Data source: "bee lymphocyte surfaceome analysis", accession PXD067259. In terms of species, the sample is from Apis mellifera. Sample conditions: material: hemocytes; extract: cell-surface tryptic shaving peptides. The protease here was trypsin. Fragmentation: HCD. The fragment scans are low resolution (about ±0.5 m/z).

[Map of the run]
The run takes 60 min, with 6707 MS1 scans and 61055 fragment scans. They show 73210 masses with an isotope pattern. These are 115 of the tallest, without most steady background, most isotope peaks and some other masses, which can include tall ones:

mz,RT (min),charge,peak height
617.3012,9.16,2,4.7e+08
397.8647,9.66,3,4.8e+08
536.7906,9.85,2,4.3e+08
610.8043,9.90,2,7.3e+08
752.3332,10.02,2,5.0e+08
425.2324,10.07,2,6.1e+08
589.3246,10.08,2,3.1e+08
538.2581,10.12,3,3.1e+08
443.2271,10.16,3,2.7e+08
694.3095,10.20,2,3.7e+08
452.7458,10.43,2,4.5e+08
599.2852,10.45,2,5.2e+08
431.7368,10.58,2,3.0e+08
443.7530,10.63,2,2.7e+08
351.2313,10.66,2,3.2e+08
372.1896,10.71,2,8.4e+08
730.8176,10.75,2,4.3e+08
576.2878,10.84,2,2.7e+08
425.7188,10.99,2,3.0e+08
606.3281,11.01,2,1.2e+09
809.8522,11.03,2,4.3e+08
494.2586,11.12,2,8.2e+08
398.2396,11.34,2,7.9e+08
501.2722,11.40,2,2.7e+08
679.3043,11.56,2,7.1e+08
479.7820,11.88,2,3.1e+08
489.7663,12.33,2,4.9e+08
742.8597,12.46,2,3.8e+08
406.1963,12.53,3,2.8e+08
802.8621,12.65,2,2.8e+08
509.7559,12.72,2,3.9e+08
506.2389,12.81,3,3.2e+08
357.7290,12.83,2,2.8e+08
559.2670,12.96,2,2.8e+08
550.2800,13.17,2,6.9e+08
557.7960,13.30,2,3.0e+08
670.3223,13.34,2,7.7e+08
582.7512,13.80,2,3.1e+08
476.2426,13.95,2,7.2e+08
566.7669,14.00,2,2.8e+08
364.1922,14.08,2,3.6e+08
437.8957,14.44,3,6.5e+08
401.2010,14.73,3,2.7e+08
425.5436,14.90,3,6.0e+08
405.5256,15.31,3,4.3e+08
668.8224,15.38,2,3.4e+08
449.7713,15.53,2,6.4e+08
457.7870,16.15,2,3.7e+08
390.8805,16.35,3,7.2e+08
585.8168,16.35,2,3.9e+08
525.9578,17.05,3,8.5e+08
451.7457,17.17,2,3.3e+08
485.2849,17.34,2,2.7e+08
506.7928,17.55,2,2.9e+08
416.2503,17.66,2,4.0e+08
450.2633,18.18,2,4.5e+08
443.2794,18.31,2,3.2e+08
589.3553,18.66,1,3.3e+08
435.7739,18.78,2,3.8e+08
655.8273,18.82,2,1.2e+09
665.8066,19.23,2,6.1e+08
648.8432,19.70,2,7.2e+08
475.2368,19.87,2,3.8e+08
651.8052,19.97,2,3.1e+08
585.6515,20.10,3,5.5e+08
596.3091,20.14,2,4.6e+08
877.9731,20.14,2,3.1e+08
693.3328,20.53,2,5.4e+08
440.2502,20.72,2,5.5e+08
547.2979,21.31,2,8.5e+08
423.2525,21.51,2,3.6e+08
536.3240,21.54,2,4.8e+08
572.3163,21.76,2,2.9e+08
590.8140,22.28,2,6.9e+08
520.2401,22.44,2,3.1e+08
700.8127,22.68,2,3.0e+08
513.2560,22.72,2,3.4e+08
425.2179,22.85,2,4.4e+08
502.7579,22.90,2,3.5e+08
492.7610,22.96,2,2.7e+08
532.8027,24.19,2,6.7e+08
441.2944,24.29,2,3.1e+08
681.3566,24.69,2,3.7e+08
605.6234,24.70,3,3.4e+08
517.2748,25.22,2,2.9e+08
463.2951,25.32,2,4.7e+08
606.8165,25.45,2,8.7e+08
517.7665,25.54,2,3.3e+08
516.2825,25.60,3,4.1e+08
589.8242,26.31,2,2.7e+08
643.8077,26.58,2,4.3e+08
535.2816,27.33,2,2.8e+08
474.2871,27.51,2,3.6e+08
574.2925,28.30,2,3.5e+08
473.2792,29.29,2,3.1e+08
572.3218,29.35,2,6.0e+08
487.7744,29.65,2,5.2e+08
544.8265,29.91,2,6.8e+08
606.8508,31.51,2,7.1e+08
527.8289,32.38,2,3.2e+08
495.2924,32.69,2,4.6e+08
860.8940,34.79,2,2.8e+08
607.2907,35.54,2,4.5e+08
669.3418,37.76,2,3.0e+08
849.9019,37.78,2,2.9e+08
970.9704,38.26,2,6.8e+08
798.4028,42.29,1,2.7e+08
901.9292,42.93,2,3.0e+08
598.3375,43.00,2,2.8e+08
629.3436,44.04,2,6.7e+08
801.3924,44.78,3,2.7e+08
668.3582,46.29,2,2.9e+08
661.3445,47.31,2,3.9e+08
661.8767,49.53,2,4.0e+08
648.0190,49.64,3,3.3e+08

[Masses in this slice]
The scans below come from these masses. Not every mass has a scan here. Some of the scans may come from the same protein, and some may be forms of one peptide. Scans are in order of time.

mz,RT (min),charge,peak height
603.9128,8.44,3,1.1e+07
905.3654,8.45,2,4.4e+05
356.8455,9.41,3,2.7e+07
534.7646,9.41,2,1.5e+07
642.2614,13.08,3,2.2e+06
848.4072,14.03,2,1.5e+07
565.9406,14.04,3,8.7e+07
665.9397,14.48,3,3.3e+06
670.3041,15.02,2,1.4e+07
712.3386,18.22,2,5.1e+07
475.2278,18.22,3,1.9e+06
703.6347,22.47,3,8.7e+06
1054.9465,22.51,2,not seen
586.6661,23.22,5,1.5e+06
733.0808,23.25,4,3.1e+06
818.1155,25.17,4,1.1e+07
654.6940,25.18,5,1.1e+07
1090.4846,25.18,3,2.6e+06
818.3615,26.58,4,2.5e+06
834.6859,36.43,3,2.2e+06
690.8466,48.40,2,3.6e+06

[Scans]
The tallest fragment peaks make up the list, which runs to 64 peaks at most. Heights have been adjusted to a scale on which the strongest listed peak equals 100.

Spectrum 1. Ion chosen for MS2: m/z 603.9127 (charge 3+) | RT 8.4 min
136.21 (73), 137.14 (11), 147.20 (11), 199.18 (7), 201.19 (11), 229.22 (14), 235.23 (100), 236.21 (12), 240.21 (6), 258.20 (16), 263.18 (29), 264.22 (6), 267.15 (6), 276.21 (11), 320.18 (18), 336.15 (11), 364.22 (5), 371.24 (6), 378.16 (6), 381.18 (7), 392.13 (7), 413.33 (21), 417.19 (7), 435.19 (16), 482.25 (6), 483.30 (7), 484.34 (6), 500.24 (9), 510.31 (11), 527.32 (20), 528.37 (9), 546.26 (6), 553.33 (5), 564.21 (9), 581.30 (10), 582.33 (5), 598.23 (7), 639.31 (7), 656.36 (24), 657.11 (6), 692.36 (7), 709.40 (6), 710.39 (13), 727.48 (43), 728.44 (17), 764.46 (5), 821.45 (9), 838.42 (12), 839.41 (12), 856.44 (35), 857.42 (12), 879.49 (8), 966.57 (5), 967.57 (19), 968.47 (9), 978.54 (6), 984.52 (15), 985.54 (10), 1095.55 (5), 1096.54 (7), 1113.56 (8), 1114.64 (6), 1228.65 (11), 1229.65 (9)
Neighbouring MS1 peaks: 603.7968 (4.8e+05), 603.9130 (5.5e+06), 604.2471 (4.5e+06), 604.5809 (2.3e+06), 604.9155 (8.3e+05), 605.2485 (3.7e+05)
Top candidate: VYGDM[+15.9949]DEQEAENHEK [near certain, 99%]
Interpreted peaks:
147.20  y1+ +K
276.21  y2+ +E
413.33  y3+ +H
527.32  y4+ +N
656.36  y5+ +E
727.48  y6+ +A
364.22  y6++
856.44  y7+ +E
984.52  y8+ +Q
1113.56  y9+ +E
1228.65  y10+ +D
263.18  b2+ +VY
320.18  b3+ +G
435.19  b4+ +D
582.33  b5+ +M[+15.9949]
258.20  y2-H2O+
510.31  y4-NH3+
639.31  y5-NH3+
709.40  y6-H2O+
710.39  y6-NH3+
838.42  y7-H2O+
839.41  y7-NH3+
966.57  y8-H2O+
1095.55  y9-H2O+
1096.54  y9-NH3+
417.19  b4-H2O+
564.21  b5-H2O+
235.23  a2+
136.21  immonium Y
528.37  y4+ isotope
728.44  y6+ isotope
857.42  y7+ isotope
985.54  y8+ isotope
1114.64  y9+ isotope
1229.65  y10+ isotope

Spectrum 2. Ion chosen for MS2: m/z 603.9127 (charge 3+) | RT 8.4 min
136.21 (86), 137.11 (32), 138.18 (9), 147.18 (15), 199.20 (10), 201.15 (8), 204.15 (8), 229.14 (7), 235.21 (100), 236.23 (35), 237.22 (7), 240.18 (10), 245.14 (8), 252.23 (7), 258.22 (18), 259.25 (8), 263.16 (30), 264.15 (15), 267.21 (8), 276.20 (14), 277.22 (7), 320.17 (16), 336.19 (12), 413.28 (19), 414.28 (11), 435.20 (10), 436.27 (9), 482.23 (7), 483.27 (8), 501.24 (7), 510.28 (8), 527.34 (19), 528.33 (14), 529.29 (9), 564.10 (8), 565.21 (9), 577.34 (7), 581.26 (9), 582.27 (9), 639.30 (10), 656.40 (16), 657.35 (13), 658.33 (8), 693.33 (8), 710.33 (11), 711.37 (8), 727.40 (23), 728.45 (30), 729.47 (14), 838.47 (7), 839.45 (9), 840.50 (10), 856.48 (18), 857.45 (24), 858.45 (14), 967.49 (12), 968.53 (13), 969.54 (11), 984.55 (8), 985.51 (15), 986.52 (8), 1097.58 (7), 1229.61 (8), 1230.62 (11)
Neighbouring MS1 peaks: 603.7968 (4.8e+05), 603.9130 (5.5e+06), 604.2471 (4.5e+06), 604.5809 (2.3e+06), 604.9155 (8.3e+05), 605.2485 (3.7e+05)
Same precursor as scan 1 and at about the same time. Shared peaks include that scan's y1+, y2+, y3+, y4+, y5+, y6+, y7+ and y8+.
Top candidate: VYGDM[+15.9949]DEQEAENHEK [near certain, 99%]
Interpreted peaks:
147.18  y1+ +K
276.20  y2+ +E
413.28  y3+ +H
527.34  y4+ +N
656.40  y5+ +E
727.40  y6+ +A
856.48  y7+ +E
984.55  y8+ +Q
263.16  b2+ +VY
320.17  b3+ +G
435.20  b4+ +D
582.27  b5+ +M[+15.9949]
258.22  y2-H2O+
510.28  y4-NH3+
639.30  y5-NH3+
710.33  y6-NH3+
838.47  y7-H2O+
839.45  y7-NH3+
967.49  y8-NH3+
245.14  b2-H2O+
235.21  a2+
136.21  immonium Y

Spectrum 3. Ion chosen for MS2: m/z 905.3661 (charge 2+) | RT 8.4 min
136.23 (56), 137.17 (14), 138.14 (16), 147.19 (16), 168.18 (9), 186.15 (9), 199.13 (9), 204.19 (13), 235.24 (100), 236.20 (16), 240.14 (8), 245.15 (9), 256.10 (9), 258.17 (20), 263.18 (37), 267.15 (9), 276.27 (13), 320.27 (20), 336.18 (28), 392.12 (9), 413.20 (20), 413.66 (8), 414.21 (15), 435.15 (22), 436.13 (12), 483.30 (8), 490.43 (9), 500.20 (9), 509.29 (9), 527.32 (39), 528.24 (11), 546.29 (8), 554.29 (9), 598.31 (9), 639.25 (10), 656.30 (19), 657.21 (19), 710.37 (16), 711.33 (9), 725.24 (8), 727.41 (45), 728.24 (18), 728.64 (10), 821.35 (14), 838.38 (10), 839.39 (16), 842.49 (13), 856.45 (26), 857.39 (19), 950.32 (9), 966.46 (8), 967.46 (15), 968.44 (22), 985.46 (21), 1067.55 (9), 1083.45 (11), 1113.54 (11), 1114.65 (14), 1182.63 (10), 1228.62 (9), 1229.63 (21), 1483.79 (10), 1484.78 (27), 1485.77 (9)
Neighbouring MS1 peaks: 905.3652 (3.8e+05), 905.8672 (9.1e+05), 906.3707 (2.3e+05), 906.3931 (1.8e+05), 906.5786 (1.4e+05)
The same neutral mass as scan 1, in a different charge state and at about the same time. Recurring here: that scan's y2+, y3+, y4+, y5+, y6+, y7+, y9+ and y10+.
Top candidate: VYGDM[+15.9949]DEQEAENHEK [near certain, 99%]
Interpreted peaks:
147.19  y1+ +K
276.27  y2+ +E
413.20  y3+ +H
527.32  y4+ +N
656.30  y5+ +E
727.41  y6+ +A
856.45  y7+ +E
1113.54  y9+ +EQ
1228.62  y10+ +D
263.18  b2+ +VY
320.27  b3+ +G
435.15  b4+ +D
413.66  b7++ +M[+15.9949]DE
1083.45  b9+ +QE
258.17  y2-H2O+
509.29  y4-H2O+
710.37  y6-NH3+
838.38  y7-H2O+
839.39  y7-NH3+
966.46  y8-H2O+
967.46  y8-NH3+
245.15  b2-H2O+
235.24  a2+
554.29  a5+
136.23  immonium Y
528.24  y4+ isotope
711.33  y6-NH3+ isotope
728.24  y6+ isotope
857.39  y7+ isotope

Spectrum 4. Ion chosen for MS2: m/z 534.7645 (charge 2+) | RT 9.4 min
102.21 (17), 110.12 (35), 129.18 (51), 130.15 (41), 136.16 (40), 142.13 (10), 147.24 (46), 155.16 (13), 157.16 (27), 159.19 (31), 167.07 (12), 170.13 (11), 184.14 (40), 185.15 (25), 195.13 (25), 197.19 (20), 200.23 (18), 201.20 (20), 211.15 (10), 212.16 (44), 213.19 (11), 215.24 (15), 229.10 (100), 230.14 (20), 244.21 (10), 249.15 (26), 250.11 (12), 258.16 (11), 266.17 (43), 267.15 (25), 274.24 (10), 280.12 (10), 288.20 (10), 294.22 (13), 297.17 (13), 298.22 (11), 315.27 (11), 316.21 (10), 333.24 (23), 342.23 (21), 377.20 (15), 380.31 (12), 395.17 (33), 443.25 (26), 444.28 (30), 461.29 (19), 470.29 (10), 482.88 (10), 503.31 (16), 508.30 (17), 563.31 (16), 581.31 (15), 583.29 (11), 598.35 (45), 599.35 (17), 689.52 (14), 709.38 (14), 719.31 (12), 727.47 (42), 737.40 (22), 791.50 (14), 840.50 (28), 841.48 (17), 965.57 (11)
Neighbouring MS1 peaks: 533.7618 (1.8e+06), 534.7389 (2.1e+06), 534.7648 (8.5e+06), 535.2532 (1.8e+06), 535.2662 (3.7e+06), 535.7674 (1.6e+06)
Top candidate: NNIEHQWK [near certain, 99%]
Interpreted peaks:
147.24  y1+ +K
333.24  y2+ +W
461.29  y3+ +Q
598.35  y4+ +H
727.47  y5+ +E
840.50  y6+ +I
229.10  b2+ +NN
342.23  b3+ +I
129.18  y1-H2O+
315.27  y2-H2O+
444.28  y3-NH3+
581.31  y4-NH3+
709.38  y5-H2O+
211.15  b2-H2O+
212.16  b2-NH3+
719.31  b6-NH3+
201.20  a2+
443.25  y3-H2O+ or a4+
110.12  immonium H
159.19  immonium W
599.35  y4+ isotope
841.48  y6+ isotope

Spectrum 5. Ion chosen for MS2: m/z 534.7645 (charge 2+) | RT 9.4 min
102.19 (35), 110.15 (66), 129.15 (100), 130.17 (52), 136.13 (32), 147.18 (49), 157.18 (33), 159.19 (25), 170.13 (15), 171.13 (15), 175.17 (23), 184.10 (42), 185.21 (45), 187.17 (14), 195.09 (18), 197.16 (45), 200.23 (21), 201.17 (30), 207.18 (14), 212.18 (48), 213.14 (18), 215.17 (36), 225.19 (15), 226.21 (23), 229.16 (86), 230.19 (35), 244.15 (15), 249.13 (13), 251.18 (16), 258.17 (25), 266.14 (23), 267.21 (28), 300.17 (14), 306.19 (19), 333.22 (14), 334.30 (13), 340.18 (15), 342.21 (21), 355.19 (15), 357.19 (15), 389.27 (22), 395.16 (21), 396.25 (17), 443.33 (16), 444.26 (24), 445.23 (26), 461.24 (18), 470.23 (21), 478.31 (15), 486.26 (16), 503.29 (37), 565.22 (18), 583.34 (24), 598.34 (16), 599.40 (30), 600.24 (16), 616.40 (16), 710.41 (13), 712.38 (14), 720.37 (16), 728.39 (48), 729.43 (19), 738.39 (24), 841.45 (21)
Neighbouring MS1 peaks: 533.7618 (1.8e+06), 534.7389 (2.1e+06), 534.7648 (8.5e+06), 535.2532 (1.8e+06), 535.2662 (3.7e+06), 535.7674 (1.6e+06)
The same precursor as scan 4 and at about the same time. Shared peaks include that scan's b2+, b3+, y1+, y2+, y3+ and y4+.
Top candidate: NNIEHQWK [near certain, 98%]
Interpreted peaks:
147.18  y1+ +K
333.22  y2+ +W
461.24  y3+ +Q
598.34  y4+ +H
229.16  b2+ +NN
342.21  b3+ +I
129.15  y1-H2O+
444.26  y3-NH3+
201.17  a2+
110.15  immonium H
159.19  immonium W

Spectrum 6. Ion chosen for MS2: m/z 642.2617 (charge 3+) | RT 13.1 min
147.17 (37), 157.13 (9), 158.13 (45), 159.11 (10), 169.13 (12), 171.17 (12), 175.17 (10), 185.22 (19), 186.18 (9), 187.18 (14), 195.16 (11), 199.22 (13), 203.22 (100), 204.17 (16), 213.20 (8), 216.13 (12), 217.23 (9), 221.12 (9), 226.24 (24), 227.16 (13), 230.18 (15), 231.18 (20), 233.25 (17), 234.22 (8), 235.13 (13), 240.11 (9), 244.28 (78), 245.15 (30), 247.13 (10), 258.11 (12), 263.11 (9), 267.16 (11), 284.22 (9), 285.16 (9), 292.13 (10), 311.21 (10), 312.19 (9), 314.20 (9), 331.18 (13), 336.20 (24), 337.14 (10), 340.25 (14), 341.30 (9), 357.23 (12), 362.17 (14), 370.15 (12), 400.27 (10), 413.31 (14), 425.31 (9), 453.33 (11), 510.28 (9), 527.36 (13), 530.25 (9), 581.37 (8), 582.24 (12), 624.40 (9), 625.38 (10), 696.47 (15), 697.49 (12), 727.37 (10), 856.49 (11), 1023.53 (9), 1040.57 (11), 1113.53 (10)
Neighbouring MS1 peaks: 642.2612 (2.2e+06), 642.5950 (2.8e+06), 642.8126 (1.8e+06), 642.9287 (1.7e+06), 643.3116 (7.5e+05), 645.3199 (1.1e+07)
Relative to scan 3, this peptide measures about 115.05 Da heavier. Recurring here: scan 3's y1+, y3+, y4+, y6+, y7+ and y9+.
Top candidate: MVYGDMDEQEAENHEK [near certain, 99%]
Interpreted peaks:
147.17  y1+ +K
413.31  y3+ +HE
527.36  y4+ +N
727.37  y6+ +AE
856.49  y7+ +E
1113.53  y9+ +EQ
231.18  b2+ +MV
510.28  y4-NH3+
213.20  b2-H2O+
203.22  a2+

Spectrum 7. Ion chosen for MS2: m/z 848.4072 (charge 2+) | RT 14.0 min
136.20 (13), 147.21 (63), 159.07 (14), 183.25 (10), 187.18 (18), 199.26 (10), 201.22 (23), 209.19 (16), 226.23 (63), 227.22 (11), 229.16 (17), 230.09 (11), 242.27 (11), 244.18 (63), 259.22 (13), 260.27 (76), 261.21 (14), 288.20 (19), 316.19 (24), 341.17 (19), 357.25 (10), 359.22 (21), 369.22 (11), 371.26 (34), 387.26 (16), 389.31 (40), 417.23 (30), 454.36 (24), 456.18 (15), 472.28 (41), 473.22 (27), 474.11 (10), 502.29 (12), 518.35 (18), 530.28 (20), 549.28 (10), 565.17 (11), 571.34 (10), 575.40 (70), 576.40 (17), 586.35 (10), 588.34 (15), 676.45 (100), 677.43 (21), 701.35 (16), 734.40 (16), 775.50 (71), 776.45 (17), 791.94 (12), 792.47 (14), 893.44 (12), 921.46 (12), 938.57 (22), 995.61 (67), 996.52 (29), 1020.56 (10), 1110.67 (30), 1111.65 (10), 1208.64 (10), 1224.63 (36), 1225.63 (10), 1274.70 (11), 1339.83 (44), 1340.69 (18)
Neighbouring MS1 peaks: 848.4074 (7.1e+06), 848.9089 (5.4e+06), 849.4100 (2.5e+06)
Top candidate: IDKDNDGYVTGEELK [near certain, 99%]
Interpreted peaks:
147.21  y1+ +K
260.27  y2+ +L
389.31  y3+ +E
518.35  y4+ +E
575.40  y5+ +G
676.45  y6+ +T
775.50  y7+ +V
938.57  y8+ +Y
995.61  y9+ +G
1110.67  y10+ +D
1224.63  y11+ +N
1339.83  y12+ +D
734.40  y13++ +K
791.94  y14++ +D
229.16  b2+ +ID
357.25  b3+ +K
472.28  b4+ +D
586.35  b5+ +N
701.35  b6+ +D
921.46  b8+ +GY
1020.56  b9+ +V
242.27  y2-H2O+
454.36  b4-H2O+
201.22  a2+
893.44  a8+
136.20  immonium Y
576.40  y5+ isotope
677.43  y6+ isotope
776.45  y7+ isotope
996.52  y9+ isotope
1111.65  y10+ isotope
1225.63  y11+ isotope
1340.69  y12+ isotope

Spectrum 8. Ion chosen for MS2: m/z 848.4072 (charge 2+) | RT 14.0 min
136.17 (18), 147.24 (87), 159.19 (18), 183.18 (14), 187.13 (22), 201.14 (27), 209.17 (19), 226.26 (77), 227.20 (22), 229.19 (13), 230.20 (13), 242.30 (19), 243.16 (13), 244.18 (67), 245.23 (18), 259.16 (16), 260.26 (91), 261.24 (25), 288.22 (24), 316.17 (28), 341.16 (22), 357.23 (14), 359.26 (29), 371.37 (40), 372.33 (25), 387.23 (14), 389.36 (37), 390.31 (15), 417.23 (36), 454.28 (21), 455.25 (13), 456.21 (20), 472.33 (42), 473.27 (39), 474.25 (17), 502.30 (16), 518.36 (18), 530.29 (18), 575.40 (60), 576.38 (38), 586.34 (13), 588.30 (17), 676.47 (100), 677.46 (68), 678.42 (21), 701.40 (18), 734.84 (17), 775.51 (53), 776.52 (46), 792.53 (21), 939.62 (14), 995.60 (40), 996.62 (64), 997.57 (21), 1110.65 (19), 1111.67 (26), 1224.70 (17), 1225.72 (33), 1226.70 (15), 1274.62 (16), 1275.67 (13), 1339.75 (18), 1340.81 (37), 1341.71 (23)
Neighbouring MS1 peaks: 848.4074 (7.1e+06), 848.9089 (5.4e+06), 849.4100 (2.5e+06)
The same precursor as scan 7 and at about the same time. Shared peaks include scan 7's y4+, y5+, y6+, y7+, y9+, y10+, y11+ and y12+.
Top candidate: IDKDNDGYVTGEELK [near certain, 99%]
Interpreted peaks:
147.24  y1+ +K
260.26  y2+ +L
389.36  y3+ +E
518.36  y4+ +E
575.40  y5+ +G
676.47  y6+ +T
775.51  y7+ +V
995.60  y9+ +GY
1110.65  y10+ +D
1224.70  y11+ +N
1339.75  y12+ +D
229.19  b2+ +ID
357.23  b3+ +K
472.33  b4+ +D
586.34  b5+ +N
701.40  b6+ +D
242.30  y2-H2O+
454.28  b4-H2O+
201.14  a2+
136.17  immonium Y

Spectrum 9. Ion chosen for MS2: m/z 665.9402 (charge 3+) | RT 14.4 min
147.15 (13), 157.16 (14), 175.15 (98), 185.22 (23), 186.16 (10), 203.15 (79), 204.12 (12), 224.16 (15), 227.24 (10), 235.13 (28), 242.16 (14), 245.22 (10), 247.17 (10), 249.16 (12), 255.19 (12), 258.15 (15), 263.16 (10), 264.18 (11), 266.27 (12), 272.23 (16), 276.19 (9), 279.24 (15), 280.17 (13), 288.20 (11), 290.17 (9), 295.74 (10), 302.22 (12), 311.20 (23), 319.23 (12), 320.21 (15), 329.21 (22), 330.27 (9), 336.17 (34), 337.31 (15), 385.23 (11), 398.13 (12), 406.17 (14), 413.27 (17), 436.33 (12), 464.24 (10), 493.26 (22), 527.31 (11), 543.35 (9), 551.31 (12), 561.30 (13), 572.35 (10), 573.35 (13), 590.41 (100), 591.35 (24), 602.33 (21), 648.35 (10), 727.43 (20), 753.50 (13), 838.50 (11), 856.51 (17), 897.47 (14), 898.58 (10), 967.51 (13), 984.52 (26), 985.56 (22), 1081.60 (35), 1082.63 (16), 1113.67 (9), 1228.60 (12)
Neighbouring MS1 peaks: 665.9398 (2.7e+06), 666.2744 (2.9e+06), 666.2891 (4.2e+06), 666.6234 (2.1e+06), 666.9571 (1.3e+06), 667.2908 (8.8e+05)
Compared with scan 6, the neutral mass is about 71.04 Da heavier. Shared peaks include scan 6's y1+, y3+, y4+, y6+, y7+ and y9+. Moved by the same mass: that scan's b2+ to 302.22 (b3+ here).
Top candidate: AMVYGDMDEQEAENHEK [near certain, 99%]
Interpreted peaks:
147.15  y1+ +K
276.19  y2+ +E
413.27  y3+ +H
527.31  y4+ +N
264.18  y4++
727.43  y6+ +AE
856.51  y7+ +E
984.52  y8+ +Q
1113.67  y9+ +E
1228.60  y10+ +D
897.47  y15++
203.15  b2+ +AM
302.22  b3+ +V
967.51  y8-NH3+
175.15  a2+

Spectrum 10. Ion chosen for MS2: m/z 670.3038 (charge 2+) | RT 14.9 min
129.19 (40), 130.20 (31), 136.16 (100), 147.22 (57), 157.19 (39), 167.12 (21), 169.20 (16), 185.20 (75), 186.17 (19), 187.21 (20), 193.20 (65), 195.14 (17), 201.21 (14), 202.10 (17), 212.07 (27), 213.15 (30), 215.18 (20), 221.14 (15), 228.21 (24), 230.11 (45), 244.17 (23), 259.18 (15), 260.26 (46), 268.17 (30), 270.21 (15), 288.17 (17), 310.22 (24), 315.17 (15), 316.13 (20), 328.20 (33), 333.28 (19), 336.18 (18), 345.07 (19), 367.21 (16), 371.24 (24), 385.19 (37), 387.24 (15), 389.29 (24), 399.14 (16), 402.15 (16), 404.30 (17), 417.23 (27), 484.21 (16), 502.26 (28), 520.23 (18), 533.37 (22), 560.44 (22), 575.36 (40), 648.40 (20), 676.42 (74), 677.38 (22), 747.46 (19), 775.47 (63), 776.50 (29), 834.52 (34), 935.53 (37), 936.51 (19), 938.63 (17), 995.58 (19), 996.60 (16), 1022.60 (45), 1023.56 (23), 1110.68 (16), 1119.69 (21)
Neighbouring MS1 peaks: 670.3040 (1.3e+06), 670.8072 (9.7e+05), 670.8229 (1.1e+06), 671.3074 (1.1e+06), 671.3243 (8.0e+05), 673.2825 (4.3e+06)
Relative to scan 7, this peptide measures about 356.21 Da lighter. Shared peaks include that scan's y2+, y3+, y5+, y6+, y7+, y8+, y9+ and y10+. Shifted by that mass: that scan's b5+ to 230.11 (b2+ here), b6+ to 345.07 (b3+ here).
Top candidate: DNDGYVTGEELK [near certain, 99%]
Interpreted peaks:
147.22  y1+ +K
260.26  y2+ +L
389.29  y3+ +E
575.36  y5+ +GE
676.42  y6+ +T
775.47  y7+ +V
938.63  y8+ +Y
995.58  y9+ +G
1110.68  y10+ +D
230.11  b2+ +DN
345.07  b3+ +D
402.15  b4+ +G
129.19  y1-H2O+
371.24  y3-H2O+
212.07  b2-H2O+
213.15  b2-NH3+
328.20  b3-NH3+
385.19  b4-NH3+
202.10  a2+
136.16  immonium Y
677.38  y6+ isotope
776.50  y7+ isotope

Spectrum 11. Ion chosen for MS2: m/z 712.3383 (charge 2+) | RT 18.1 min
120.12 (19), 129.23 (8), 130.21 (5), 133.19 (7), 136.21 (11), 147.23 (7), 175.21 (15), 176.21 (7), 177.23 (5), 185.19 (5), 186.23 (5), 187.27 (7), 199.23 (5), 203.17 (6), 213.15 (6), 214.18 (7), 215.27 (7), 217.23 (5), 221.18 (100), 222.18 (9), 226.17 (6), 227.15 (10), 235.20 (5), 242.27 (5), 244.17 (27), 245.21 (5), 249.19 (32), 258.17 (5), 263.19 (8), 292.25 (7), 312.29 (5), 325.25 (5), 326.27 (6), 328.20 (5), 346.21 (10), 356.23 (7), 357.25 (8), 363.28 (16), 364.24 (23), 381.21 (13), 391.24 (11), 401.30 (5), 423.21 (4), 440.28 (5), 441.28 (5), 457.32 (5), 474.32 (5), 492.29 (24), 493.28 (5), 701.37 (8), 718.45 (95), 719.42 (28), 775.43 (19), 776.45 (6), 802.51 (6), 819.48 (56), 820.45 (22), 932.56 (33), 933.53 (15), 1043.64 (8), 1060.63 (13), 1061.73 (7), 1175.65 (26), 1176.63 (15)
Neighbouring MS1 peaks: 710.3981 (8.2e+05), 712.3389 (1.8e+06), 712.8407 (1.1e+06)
Top candidate: TFDQLTPEESTR [near certain, 99%]
Interpreted peaks:
175.21  y1+ +R
363.28  y3+ +ST
718.45  y6+ +PEE
819.48  y7+ +T
932.56  y8+ +L
1060.63  y9+ +Q
1175.65  y10+ +D
249.19  b2+ +TF
364.24  b3+ +D
258.17  y2-H2O+
701.37  y6-NH3+
802.51  y7-NH3+
221.18  a2+
775.43  a7+
346.21  b3-H2O+ or y3-NH3+
492.29  y4+ or b4+
1043.64  b9-H2O+ or y9-NH3+
120.12  immonium F
719.42  y6+ isotope
820.45  y7+ isotope
933.53  y8+ isotope
1061.73  y9+ isotope
1176.63  y10+ isotope

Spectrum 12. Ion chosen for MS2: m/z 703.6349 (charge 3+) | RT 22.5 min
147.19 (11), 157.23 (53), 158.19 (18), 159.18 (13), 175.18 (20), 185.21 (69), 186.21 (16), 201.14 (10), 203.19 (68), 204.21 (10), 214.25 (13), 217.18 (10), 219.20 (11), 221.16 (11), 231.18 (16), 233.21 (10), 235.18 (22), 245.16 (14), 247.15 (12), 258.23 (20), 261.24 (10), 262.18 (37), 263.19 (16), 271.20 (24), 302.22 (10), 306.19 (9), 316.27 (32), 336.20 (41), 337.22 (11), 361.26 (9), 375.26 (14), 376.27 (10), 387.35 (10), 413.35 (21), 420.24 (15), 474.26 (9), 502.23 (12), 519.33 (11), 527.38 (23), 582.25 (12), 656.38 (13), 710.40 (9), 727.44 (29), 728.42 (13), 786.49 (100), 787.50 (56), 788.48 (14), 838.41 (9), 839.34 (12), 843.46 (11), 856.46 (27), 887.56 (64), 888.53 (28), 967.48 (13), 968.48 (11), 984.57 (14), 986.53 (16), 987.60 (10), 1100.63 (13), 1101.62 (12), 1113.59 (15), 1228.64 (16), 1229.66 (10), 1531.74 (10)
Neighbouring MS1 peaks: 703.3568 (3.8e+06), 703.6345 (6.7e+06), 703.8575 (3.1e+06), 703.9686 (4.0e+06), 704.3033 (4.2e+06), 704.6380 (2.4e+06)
Relative to scan 9, the neutral mass is about 113.08 Da heavier. The peaks in common include that scan's y1+, y3+, y4+, y6+, y7+, y8+, y9+ and y10+. Moved by the same mass: that scan's b2+ to 316.27 (b3+ here).
Top candidate: LAMVYGDMDEQEAENHEK [near certain, 99%]
Interpreted peaks:
147.19  y1+ +K
413.35  y3+ +HE
527.38  y4+ +N
656.38  y5+ +E
727.44  y6+ +A
856.46  y7+ +E
984.57  y8+ +Q
1113.59  y9+ +E
1228.64  y10+ +D
1531.74  y13+ +GDM
185.21  b2+ +LA
316.27  b3+ +M
258.23  y2-H2O+
710.40  y6-NH3+
967.48  y8-NH3+
157.23  a2+
387.35  a4+
728.42  y6+ isotope
1229.66  y10+ isotope

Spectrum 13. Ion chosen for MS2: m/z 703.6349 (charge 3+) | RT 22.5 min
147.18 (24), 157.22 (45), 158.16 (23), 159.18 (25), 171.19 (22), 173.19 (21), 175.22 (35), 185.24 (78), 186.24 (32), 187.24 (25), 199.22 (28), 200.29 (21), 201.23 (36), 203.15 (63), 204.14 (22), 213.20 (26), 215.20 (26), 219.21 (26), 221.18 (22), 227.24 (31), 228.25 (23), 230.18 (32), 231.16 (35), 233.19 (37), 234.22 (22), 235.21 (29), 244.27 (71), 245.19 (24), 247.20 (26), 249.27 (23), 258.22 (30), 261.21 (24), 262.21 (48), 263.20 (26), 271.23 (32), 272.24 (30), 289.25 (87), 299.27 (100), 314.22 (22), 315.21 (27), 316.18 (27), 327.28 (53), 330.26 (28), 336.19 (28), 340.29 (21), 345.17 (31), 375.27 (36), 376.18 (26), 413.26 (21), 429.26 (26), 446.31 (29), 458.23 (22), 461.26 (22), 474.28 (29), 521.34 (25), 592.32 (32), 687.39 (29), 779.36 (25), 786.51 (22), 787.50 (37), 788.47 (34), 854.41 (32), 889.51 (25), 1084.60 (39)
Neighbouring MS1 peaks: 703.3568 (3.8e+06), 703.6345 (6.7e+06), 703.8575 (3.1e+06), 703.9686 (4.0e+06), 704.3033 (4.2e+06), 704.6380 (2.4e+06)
Top candidate: unknown

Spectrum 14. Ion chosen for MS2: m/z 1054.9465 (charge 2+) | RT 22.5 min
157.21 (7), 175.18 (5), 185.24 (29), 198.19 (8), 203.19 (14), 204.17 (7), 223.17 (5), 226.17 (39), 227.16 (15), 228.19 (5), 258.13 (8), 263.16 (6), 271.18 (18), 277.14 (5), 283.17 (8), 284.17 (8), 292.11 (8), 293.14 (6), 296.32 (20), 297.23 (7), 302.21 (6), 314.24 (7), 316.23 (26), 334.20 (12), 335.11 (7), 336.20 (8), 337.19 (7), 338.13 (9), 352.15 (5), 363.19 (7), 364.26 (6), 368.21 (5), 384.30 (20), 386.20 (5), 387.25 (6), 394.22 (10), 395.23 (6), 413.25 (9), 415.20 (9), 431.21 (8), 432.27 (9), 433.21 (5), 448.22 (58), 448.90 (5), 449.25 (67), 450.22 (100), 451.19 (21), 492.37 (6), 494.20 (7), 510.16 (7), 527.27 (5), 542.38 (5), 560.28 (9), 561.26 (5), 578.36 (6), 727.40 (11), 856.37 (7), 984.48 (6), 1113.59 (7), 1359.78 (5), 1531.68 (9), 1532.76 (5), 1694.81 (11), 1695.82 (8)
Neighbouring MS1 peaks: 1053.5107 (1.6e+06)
The same neutral mass as scan 12, at another charge and at about the same time. Recurring here: that scan's b3+, y3+, y4+, y6+, y7+, y8+, y9+ and y13+.
Top candidate: LAMVYGDMDEQEAENHEK [near certain, 99%]
Interpreted peaks:
413.25  y3+ +HEK
527.27  y4+ +N
727.40  y6+ +AE
856.37  y7+ +E
984.48  y8+ +Q
1113.59  y9+ +E
1531.68  y13+
1694.81  y14+ +Y
185.24  b2+ +LA
316.23  b3+ +M
415.20  b4+ +V
578.36  b5+ +Y
258.13  y2-H2O+
560.28  b5-H2O+
157.21  a2+
387.25  a4+
1532.76  y13+ isotope
1695.82  y14+ isotope

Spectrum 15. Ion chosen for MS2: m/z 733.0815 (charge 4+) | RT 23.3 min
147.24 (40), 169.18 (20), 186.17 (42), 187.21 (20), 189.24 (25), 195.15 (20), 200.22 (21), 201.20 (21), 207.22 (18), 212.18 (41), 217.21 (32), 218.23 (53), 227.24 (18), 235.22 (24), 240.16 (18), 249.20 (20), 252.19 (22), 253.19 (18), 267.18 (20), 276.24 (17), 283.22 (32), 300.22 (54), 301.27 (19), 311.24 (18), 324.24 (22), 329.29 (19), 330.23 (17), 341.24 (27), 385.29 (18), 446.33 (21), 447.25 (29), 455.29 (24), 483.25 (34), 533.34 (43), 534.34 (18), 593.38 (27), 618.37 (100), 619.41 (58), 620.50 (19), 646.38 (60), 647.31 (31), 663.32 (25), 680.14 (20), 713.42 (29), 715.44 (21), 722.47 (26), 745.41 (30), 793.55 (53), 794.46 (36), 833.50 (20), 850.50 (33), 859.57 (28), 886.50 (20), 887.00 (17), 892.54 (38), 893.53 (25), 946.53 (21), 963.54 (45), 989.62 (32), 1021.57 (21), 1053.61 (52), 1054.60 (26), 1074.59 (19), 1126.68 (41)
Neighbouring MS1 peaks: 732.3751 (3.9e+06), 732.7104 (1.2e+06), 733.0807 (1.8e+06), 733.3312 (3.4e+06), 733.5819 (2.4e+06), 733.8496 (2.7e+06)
Top candidate: SEEHYVNSQHNPAYDHEVFLGEEAK [near certain, 99%]
Interpreted peaks:
147.24  y1+ +K
218.23  y2+ +A
533.34  y5+ +GEE
267.18  y5++
793.55  y7+ +FL
892.54  y8+ +V
1021.57  y9+ +E
217.21  b2+ +SE
483.25  b4+ +EH
745.41  b6+ +YV
859.57  b7+ +N
1074.59  b9+ +SQ
663.32  b11++ +HN
886.50  b15++
200.22  y2-H2O+
329.29  y3-H2O+
189.24  a2+
455.29  a4+
646.38  b5+ or y6+
534.34  y5+ isotope
893.53  y8+ isotope

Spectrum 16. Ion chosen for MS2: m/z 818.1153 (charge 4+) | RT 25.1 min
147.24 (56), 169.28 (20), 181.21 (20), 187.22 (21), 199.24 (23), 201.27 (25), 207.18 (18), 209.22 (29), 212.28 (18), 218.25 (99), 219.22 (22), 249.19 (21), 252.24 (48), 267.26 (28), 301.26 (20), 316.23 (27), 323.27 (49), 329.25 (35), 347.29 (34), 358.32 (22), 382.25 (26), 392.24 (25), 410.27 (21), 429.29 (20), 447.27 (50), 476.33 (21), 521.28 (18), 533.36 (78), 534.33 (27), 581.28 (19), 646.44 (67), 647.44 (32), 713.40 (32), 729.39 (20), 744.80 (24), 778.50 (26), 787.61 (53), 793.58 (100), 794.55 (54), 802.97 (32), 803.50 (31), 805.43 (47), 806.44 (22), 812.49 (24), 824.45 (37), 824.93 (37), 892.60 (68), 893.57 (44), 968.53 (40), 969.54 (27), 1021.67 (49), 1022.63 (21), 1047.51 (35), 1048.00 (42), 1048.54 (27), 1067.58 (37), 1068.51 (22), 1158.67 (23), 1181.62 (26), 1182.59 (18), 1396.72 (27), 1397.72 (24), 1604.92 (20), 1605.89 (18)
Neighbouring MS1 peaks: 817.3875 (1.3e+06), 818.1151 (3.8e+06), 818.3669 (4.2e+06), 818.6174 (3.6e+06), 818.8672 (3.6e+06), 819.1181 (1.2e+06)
Against scan 15, the neutral mass is about 340.14 Da heavier. Recurring here: that scan's y1+, y2+, y5+, y5++, y7+, y8+ and y9+.
Top candidate: EPNSEEHYVNSQHNPAYDHEVFLGEEAK [very likely, 90%]
Interpreted peaks:
147.24  y1+ +K
218.25  y2+ +A
347.29  y3+ +E
476.33  y4+ +E
533.36  y5+ +G
267.26  y5++
646.44  y6+ +L
793.58  y7+ +F
892.60  y8+ +V
1021.67  y9+ +E
1158.67  y10+ +H
1604.92  y14+
802.97  y14++
729.39  y19+++
201.27  y2-NH3+
329.25  y3-H2O+
209.22  b2-H2O+
323.27  b3-H2O+
410.27  b4-H2O+
805.43  b7-H2O+
1067.58  b9-H2O+
1181.62  b10-H2O+
1396.72  b12-H2O+
824.45  b14-H2O++
199.24  a2+
1047.51  b18-H2O++ or y27+++
534.33  y5+ isotope
647.44  y6+ isotope
794.55  y7+ isotope
893.57  y8+ isotope
1022.63  y9+ isotope
1605.89  y14+ isotope

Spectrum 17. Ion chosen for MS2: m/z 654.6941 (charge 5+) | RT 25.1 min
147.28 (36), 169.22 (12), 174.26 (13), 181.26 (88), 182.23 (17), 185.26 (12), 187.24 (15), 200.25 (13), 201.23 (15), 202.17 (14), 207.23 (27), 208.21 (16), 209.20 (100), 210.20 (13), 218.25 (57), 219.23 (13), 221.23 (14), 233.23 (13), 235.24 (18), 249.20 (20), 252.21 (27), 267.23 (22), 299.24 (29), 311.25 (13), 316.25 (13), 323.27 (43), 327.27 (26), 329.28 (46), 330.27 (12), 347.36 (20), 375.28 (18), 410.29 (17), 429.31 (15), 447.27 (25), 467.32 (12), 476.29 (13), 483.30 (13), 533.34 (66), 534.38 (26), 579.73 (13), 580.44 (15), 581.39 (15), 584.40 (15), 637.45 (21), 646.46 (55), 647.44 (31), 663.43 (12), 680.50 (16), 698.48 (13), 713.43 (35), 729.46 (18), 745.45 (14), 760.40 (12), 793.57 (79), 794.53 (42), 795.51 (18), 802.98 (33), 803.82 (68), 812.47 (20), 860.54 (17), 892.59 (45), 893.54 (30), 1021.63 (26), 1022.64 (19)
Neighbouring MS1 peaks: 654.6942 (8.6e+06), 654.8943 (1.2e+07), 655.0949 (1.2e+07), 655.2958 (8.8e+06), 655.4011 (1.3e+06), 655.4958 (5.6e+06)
The same neutral mass as scan 16, at another charge and at about the same time. Shared peaks include scan 16's y4+, y5+, y5++, y6+, y7+, y8+, y9+ and y14++.
Top candidate: EPNSEEHYVNSQHNPAYDHEVFLGEEAK [very likely, 90%]
Interpreted peaks:
147.28  y1+ +K
218.25  y2+ +A
347.36  y3+ +E
174.26  y3++
476.29  y4+ +E
533.34  y5+ +G
267.23  y5++
646.46  y6+ +L
793.57  y7+ +F
892.59  y8+ +V
1021.63  y9+ +E
637.45  y11++ +DH
802.98  y14++ +PAY
200.25  y2-H2O+
201.23  y2-NH3+
329.28  y3-H2O+
209.20  b2-H2O+
323.27  b3-H2O+
410.29  b4-H2O+
534.38  y5+ isotope
794.53  y7+ isotope
893.54  y8+ isotope
1022.64  y9+ isotope

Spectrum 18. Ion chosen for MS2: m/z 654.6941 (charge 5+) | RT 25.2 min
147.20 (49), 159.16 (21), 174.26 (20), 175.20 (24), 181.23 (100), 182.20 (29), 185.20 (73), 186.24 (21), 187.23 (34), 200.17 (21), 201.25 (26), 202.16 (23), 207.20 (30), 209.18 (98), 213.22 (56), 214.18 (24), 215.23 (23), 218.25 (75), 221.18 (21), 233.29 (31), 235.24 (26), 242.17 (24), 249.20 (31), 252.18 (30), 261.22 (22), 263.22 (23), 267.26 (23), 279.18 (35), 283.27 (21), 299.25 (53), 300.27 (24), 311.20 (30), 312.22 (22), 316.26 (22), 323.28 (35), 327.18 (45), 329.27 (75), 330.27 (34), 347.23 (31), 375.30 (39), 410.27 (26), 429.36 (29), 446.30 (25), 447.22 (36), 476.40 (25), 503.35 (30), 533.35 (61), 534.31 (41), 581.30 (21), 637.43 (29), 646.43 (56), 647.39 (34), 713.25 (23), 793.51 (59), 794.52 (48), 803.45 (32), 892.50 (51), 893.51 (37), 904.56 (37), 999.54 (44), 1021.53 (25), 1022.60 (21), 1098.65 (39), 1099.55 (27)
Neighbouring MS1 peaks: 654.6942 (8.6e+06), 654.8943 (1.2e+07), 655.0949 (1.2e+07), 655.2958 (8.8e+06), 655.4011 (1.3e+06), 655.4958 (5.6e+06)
The same precursor as scan 17 and at about the same time. Recurring here: scan 17's y4+, y5+, y5++, y6+, y7+, y8+, y9+ and y11++.
Top candidate: EPNSEEHYVNSQHNPAYDHEVFLGEEAK [very likely, 90%]
Interpreted peaks:
147.20  y1+ +K
218.25  y2+ +A
347.23  y3+ +E
174.26  y3++
476.40  y4+ +E
533.35  y5+ +G
267.26  y5++
646.43  y6+ +L
793.51  y7+ +F
892.50  y8+ +V
1021.53  y9+ +E
637.43  y11++ +DH
200.17  y2-H2O+
201.25  y2-NH3+
209.18  b2-H2O+
410.27  b4-H2O+
893.51  y8+ isotope

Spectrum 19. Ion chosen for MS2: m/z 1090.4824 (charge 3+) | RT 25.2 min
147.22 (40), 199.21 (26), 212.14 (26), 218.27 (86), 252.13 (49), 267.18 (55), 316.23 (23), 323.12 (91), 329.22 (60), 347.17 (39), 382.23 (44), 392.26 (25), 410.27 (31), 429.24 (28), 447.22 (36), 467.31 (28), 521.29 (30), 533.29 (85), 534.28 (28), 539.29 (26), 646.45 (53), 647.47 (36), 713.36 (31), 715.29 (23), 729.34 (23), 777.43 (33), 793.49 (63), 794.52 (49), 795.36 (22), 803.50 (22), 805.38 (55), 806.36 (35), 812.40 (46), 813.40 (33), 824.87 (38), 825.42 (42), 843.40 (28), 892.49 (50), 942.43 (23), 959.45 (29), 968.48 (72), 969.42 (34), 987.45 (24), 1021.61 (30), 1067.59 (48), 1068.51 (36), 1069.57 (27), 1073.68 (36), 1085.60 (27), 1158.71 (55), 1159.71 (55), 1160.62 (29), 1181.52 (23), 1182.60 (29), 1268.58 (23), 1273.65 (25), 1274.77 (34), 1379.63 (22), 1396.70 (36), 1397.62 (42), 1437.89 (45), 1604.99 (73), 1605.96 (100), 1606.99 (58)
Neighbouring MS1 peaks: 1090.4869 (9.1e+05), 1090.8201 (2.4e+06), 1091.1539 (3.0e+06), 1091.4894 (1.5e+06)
Same neutral mass as scan 16, at another charge and at about the same time. Shared peaks include that scan's y5++, y6+, y7+, y8+, y9+, y10+, y14+ and y19+++.
Top candidate: EPNSEEHYVNSQHNPAYDHEVFLGEEAK [very likely, 90%]
Interpreted peaks:
147.22  y1+ +K
218.27  y2+ +A
347.17  y3+ +E
533.29  y5+ +GE
267.18  y5++
646.45  y6+ +L
793.49  y7+ +F
892.49  y8+ +V
1021.61  y9+ +E
1158.71  y10+ +H
1273.65  y11+ +D
1604.99  y14+ +PAY
729.34  y19+++
1085.60  b9+
410.27  b4-H2O+
539.29  b5-H2O+
805.38  b7-H2O+
968.48  b8-H2O+
1181.52  b10-H2O+
1182.60  b10-NH3+
1268.58  b11-H2O+
1396.70  b12-H2O+
199.21  a2+
1397.62  b24++ or b12-NH3+
534.28  y5+ isotope
806.36  b7-H2O+ isotope
969.42  b8-H2O+ isotope

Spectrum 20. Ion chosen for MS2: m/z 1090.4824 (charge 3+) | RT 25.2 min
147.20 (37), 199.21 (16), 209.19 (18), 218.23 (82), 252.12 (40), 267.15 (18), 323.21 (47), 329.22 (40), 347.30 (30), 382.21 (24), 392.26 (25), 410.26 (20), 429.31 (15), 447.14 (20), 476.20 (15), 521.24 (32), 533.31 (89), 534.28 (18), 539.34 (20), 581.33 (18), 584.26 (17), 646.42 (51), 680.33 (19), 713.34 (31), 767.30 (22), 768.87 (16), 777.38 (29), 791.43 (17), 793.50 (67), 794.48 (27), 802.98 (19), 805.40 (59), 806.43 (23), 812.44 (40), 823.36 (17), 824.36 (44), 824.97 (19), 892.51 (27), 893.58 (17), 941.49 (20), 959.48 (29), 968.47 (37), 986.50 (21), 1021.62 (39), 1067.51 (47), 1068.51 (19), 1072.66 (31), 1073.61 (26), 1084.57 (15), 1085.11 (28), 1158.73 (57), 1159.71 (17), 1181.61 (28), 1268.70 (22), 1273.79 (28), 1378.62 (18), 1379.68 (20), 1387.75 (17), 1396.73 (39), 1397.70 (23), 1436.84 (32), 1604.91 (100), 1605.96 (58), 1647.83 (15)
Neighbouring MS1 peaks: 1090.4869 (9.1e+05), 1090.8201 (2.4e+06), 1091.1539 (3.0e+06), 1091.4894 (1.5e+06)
The same precursor as scan 19 and at about the same time. Recurring here: that scan's y5++, y6+, y7+, y8+, y9+, y10+, y11+ and y14+.
Top candidate: EPNSEEHYVNSQHNPAYDHEVFLGEEAK [near certain, 99%]
Interpreted peaks:
147.20  y1+ +K
218.23  y2+ +A
347.30  y3+ +E
476.20  y4+ +E
533.31  y5+ +G
267.15  y5++
646.42  y6+ +L
793.50  y7+ +F
892.51  y8+ +V
1021.62  y9+ +E
1158.73  y10+ +H
1273.79  y11+ +D
1436.84  y12+ +Y
1604.91  y14+ +PA
802.98  y14++
823.36  b7+
986.50  b8+ +Y
209.19  b2-H2O+
323.21  b3-H2O+
410.26  b4-H2O+
539.34  b5-H2O+
805.40  b7-H2O+
968.47  b8-H2O+
1067.51  b9-H2O+
1181.61  b10-H2O+
1268.70  b11-H2O+
1396.73  b12-H2O+
199.21  a2+
534.28  y5+ isotope
794.48  y7+ isotope
893.58  y8+ isotope
1159.71  y10+ isotope
1605.96  y14+ isotope

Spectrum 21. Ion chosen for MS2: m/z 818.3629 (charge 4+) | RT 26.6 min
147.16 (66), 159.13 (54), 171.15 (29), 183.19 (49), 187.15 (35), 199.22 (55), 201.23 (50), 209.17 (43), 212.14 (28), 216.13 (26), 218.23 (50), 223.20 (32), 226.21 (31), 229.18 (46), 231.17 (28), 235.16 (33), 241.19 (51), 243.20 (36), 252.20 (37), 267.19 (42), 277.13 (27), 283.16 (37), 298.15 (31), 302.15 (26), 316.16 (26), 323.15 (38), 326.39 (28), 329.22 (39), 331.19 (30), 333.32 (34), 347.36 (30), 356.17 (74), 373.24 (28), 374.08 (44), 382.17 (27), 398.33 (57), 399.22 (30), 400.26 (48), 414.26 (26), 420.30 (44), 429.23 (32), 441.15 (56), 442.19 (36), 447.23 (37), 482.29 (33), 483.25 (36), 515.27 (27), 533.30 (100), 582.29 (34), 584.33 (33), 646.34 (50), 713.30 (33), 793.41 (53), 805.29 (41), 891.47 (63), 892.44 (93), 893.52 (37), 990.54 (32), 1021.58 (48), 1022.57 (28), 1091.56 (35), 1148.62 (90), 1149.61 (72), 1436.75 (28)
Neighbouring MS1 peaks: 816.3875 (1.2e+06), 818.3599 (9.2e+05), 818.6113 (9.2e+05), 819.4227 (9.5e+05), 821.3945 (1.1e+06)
Top candidate: EPNSEEHYVN[+0.9840]SQHNPAYDHEVFLGEEAK [long shot, 35%] or EPNSEEHYVNSQHN[+0.9840]PAYDHEVFLGEEAK [long shot, 35%] or EPNSEEHYVNSQ[+0.9840]HNPAYDHEVFLGEEAK [long shot, 10%] or EPNSEEHYVNSQHNPAYDHEVFLGEEAK isolated at M+1 [long shot, 5%] or another sequence or form [long shot, 15%]
Interpreted peaks (best match):
147.16  y1+ +K
218.23  y2+ +A
347.36  y3+ +E
533.30  y5+ +GE
267.19  y5++
646.34  y6+ +L
793.41  y7+ +F
892.44  y8+ +V
1021.58  y9+ +E
1436.75  y12+ +YDH
171.15  b3++ +EPN
515.27  y5-H2O+
209.17  b2-H2O+
323.15  b3-H2O+
199.22  a2+
893.52  y8+ isotope
1022.57  y9+ isotope

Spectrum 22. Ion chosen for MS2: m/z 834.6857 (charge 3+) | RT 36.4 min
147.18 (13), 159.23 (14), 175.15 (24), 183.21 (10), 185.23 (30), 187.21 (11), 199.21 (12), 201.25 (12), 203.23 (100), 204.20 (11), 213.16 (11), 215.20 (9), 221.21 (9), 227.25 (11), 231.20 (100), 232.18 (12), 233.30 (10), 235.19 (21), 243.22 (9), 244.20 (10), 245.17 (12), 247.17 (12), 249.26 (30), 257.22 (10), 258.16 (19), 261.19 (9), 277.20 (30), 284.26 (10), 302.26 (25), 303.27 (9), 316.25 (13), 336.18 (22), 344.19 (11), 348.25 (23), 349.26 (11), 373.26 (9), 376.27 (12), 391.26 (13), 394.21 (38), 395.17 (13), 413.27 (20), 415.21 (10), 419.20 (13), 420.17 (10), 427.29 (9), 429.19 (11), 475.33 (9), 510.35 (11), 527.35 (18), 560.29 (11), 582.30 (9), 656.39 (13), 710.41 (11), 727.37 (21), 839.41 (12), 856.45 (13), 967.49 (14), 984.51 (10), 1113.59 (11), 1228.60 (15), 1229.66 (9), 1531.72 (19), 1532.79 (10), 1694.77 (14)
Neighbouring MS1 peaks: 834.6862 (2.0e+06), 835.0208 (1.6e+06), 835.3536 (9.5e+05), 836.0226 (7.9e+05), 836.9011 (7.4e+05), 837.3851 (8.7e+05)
Against scan 12, this peptide measures about 393.15 Da heavier. Recurring here: that scan's y4+, y5+, y6+, y7+, y8+, y9+, y10+ and y13+.
Top candidate: TEYLAMVYGDMDEQEAENHEK [near certain, 99%]
Interpreted peaks:
147.18  y1+ +K
413.27  y3+ +HE
527.35  y4+ +N
656.39  y5+ +E
727.37  y6+ +A
856.45  y7+ +E
984.51  y8+ +Q
1113.59  y9+ +E
1228.60  y10+ +D
1531.72  y13+ +GDM
1694.77  y14+ +Y
231.20  b2+ +TE
394.21  b3+ +Y
258.16  y2-H2O+
510.35  y4-NH3+
710.41  y6-NH3+
967.49  y8-NH3+
213.16  b2-H2O+
376.27  b3-H2O+
203.23  a2+
395.17  b3+ isotope
1229.66  y10+ isotope
1532.79  y13+ isotope

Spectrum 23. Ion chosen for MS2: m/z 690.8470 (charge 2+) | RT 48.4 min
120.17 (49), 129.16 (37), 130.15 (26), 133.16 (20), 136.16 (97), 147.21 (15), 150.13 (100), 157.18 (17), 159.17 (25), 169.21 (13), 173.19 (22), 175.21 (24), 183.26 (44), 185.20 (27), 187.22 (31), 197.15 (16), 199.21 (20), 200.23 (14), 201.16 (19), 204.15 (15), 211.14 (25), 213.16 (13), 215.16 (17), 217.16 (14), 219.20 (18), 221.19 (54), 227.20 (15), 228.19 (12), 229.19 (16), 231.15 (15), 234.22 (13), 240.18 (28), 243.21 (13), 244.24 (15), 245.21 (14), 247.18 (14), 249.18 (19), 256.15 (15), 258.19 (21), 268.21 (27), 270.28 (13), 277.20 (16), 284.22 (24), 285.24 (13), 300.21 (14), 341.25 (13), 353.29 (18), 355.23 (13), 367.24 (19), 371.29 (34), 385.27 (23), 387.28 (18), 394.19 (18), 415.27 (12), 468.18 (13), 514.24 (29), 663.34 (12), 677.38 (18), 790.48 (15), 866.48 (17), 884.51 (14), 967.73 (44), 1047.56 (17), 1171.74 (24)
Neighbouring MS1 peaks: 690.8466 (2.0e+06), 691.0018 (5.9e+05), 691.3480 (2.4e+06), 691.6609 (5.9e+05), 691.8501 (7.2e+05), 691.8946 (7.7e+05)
Top candidate: EKLPWTEYLAM [near certain, 99%]
Interpreted peaks:
150.13  y1+ +M
221.19  y2+ +A
258.19  b2+ +EK
371.29  b3+ +L
468.18  b4+ +P
884.51  b7+ +WTE
1047.56  b8+ +Y
240.18  b2-H2O+
353.29  b3-H2O+
866.48  b7-H2O+
136.16  immonium Y
159.17  immonium W

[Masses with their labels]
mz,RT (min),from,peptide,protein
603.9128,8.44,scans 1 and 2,VYGDM[+15.9949]DEQEAENHEK,Reticulocalbin-3 (A0A7M7R8D8)
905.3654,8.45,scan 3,VYGDM[+15.9949]DEQEAENHEK,Reticulocalbin-3 (A0A7M7R8D8)
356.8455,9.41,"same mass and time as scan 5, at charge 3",NNIEHQWK,Reticulocalbin-3 (A0A7M7R8D8)
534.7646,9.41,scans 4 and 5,NNIEHQWK,Reticulocalbin-3 (A0A7M7R8D8)
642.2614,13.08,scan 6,MVYGDMDEQEAENHEK,Reticulocalbin-3 (A0A7M7R8D8)
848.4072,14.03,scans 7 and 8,IDKDNDGYVTGEELK,Reticulocalbin-3 (A0A7M7R8D8)
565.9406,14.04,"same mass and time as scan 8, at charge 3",IDKDNDGYVTGEELK,Reticulocalbin-3 (A0A7M7R8D8)
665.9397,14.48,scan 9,AMVYGDMDEQEAENHEK,Reticulocalbin-3 (A0A7M7R8D8)
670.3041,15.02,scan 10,DNDGYVTGEELK,Reticulocalbin-3 (A0A7M7R8D8)
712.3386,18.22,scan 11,TFDQLTPEESTR,Reticulocalbin-3 (A0A7M7R8D8)
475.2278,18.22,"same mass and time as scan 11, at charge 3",TFDQLTPEESTR,Reticulocalbin-3 (A0A7M7R8D8)
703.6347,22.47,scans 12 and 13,LAMVYGDMDEQEAENHEK,Reticulocalbin-3 (A0A7M7R8D8)
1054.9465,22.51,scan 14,LAMVYGDMDEQEAENHEK,Reticulocalbin-3 (A0A7M7R8D8)
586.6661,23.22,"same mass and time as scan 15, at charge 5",SEEHYVNSQHNPAYDHEVFLGEEAK,Reticulocalbin-3 (A0A7M7R8D8)
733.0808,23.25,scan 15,SEEHYVNSQHNPAYDHEVFLGEEAK,Reticulocalbin-3 (A0A7M7R8D8)
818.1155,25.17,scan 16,EPNSEEHYVNSQHNPAYDHEVFLGEEAK,Reticulocalbin-3 (A0A7M7R8D8)
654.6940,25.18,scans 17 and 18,EPNSEEHYVNSQHNPAYDHEVFLGEEAK,Reticulocalbin-3 (A0A7M7R8D8)
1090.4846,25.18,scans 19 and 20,EPNSEEHYVNSQHNPAYDHEVFLGEEAK,Reticulocalbin-3 (A0A7M7R8D8)
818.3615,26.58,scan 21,EPNSEEHYVN[+0.9840]SQHNPAYDHEVFLGEEAK (uncertain),Reticulocalbin-3 (A0A7M7R8D8)
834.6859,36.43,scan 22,TEYLAMVYGDMDEQEAENHEK,Reticulocalbin-3 (A0A7M7R8D8)
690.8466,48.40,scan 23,EKLPWTEYLAM,Reticulocalbin-3 (A0A7M7R8D8)

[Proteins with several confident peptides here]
- Scans 1, 2, 3, 4, 5, 6, 7, 8, 9, 10, 11, 12, 14, 15, 16, 17, 18, 19, 20, 21, 22 and 23: 12 peptides of Reticulocalbin-3 (411647, A0A7M7R8D8). These scans cover residues 35-74, 83-97, 110-117 and 125-150 of its 324 residues.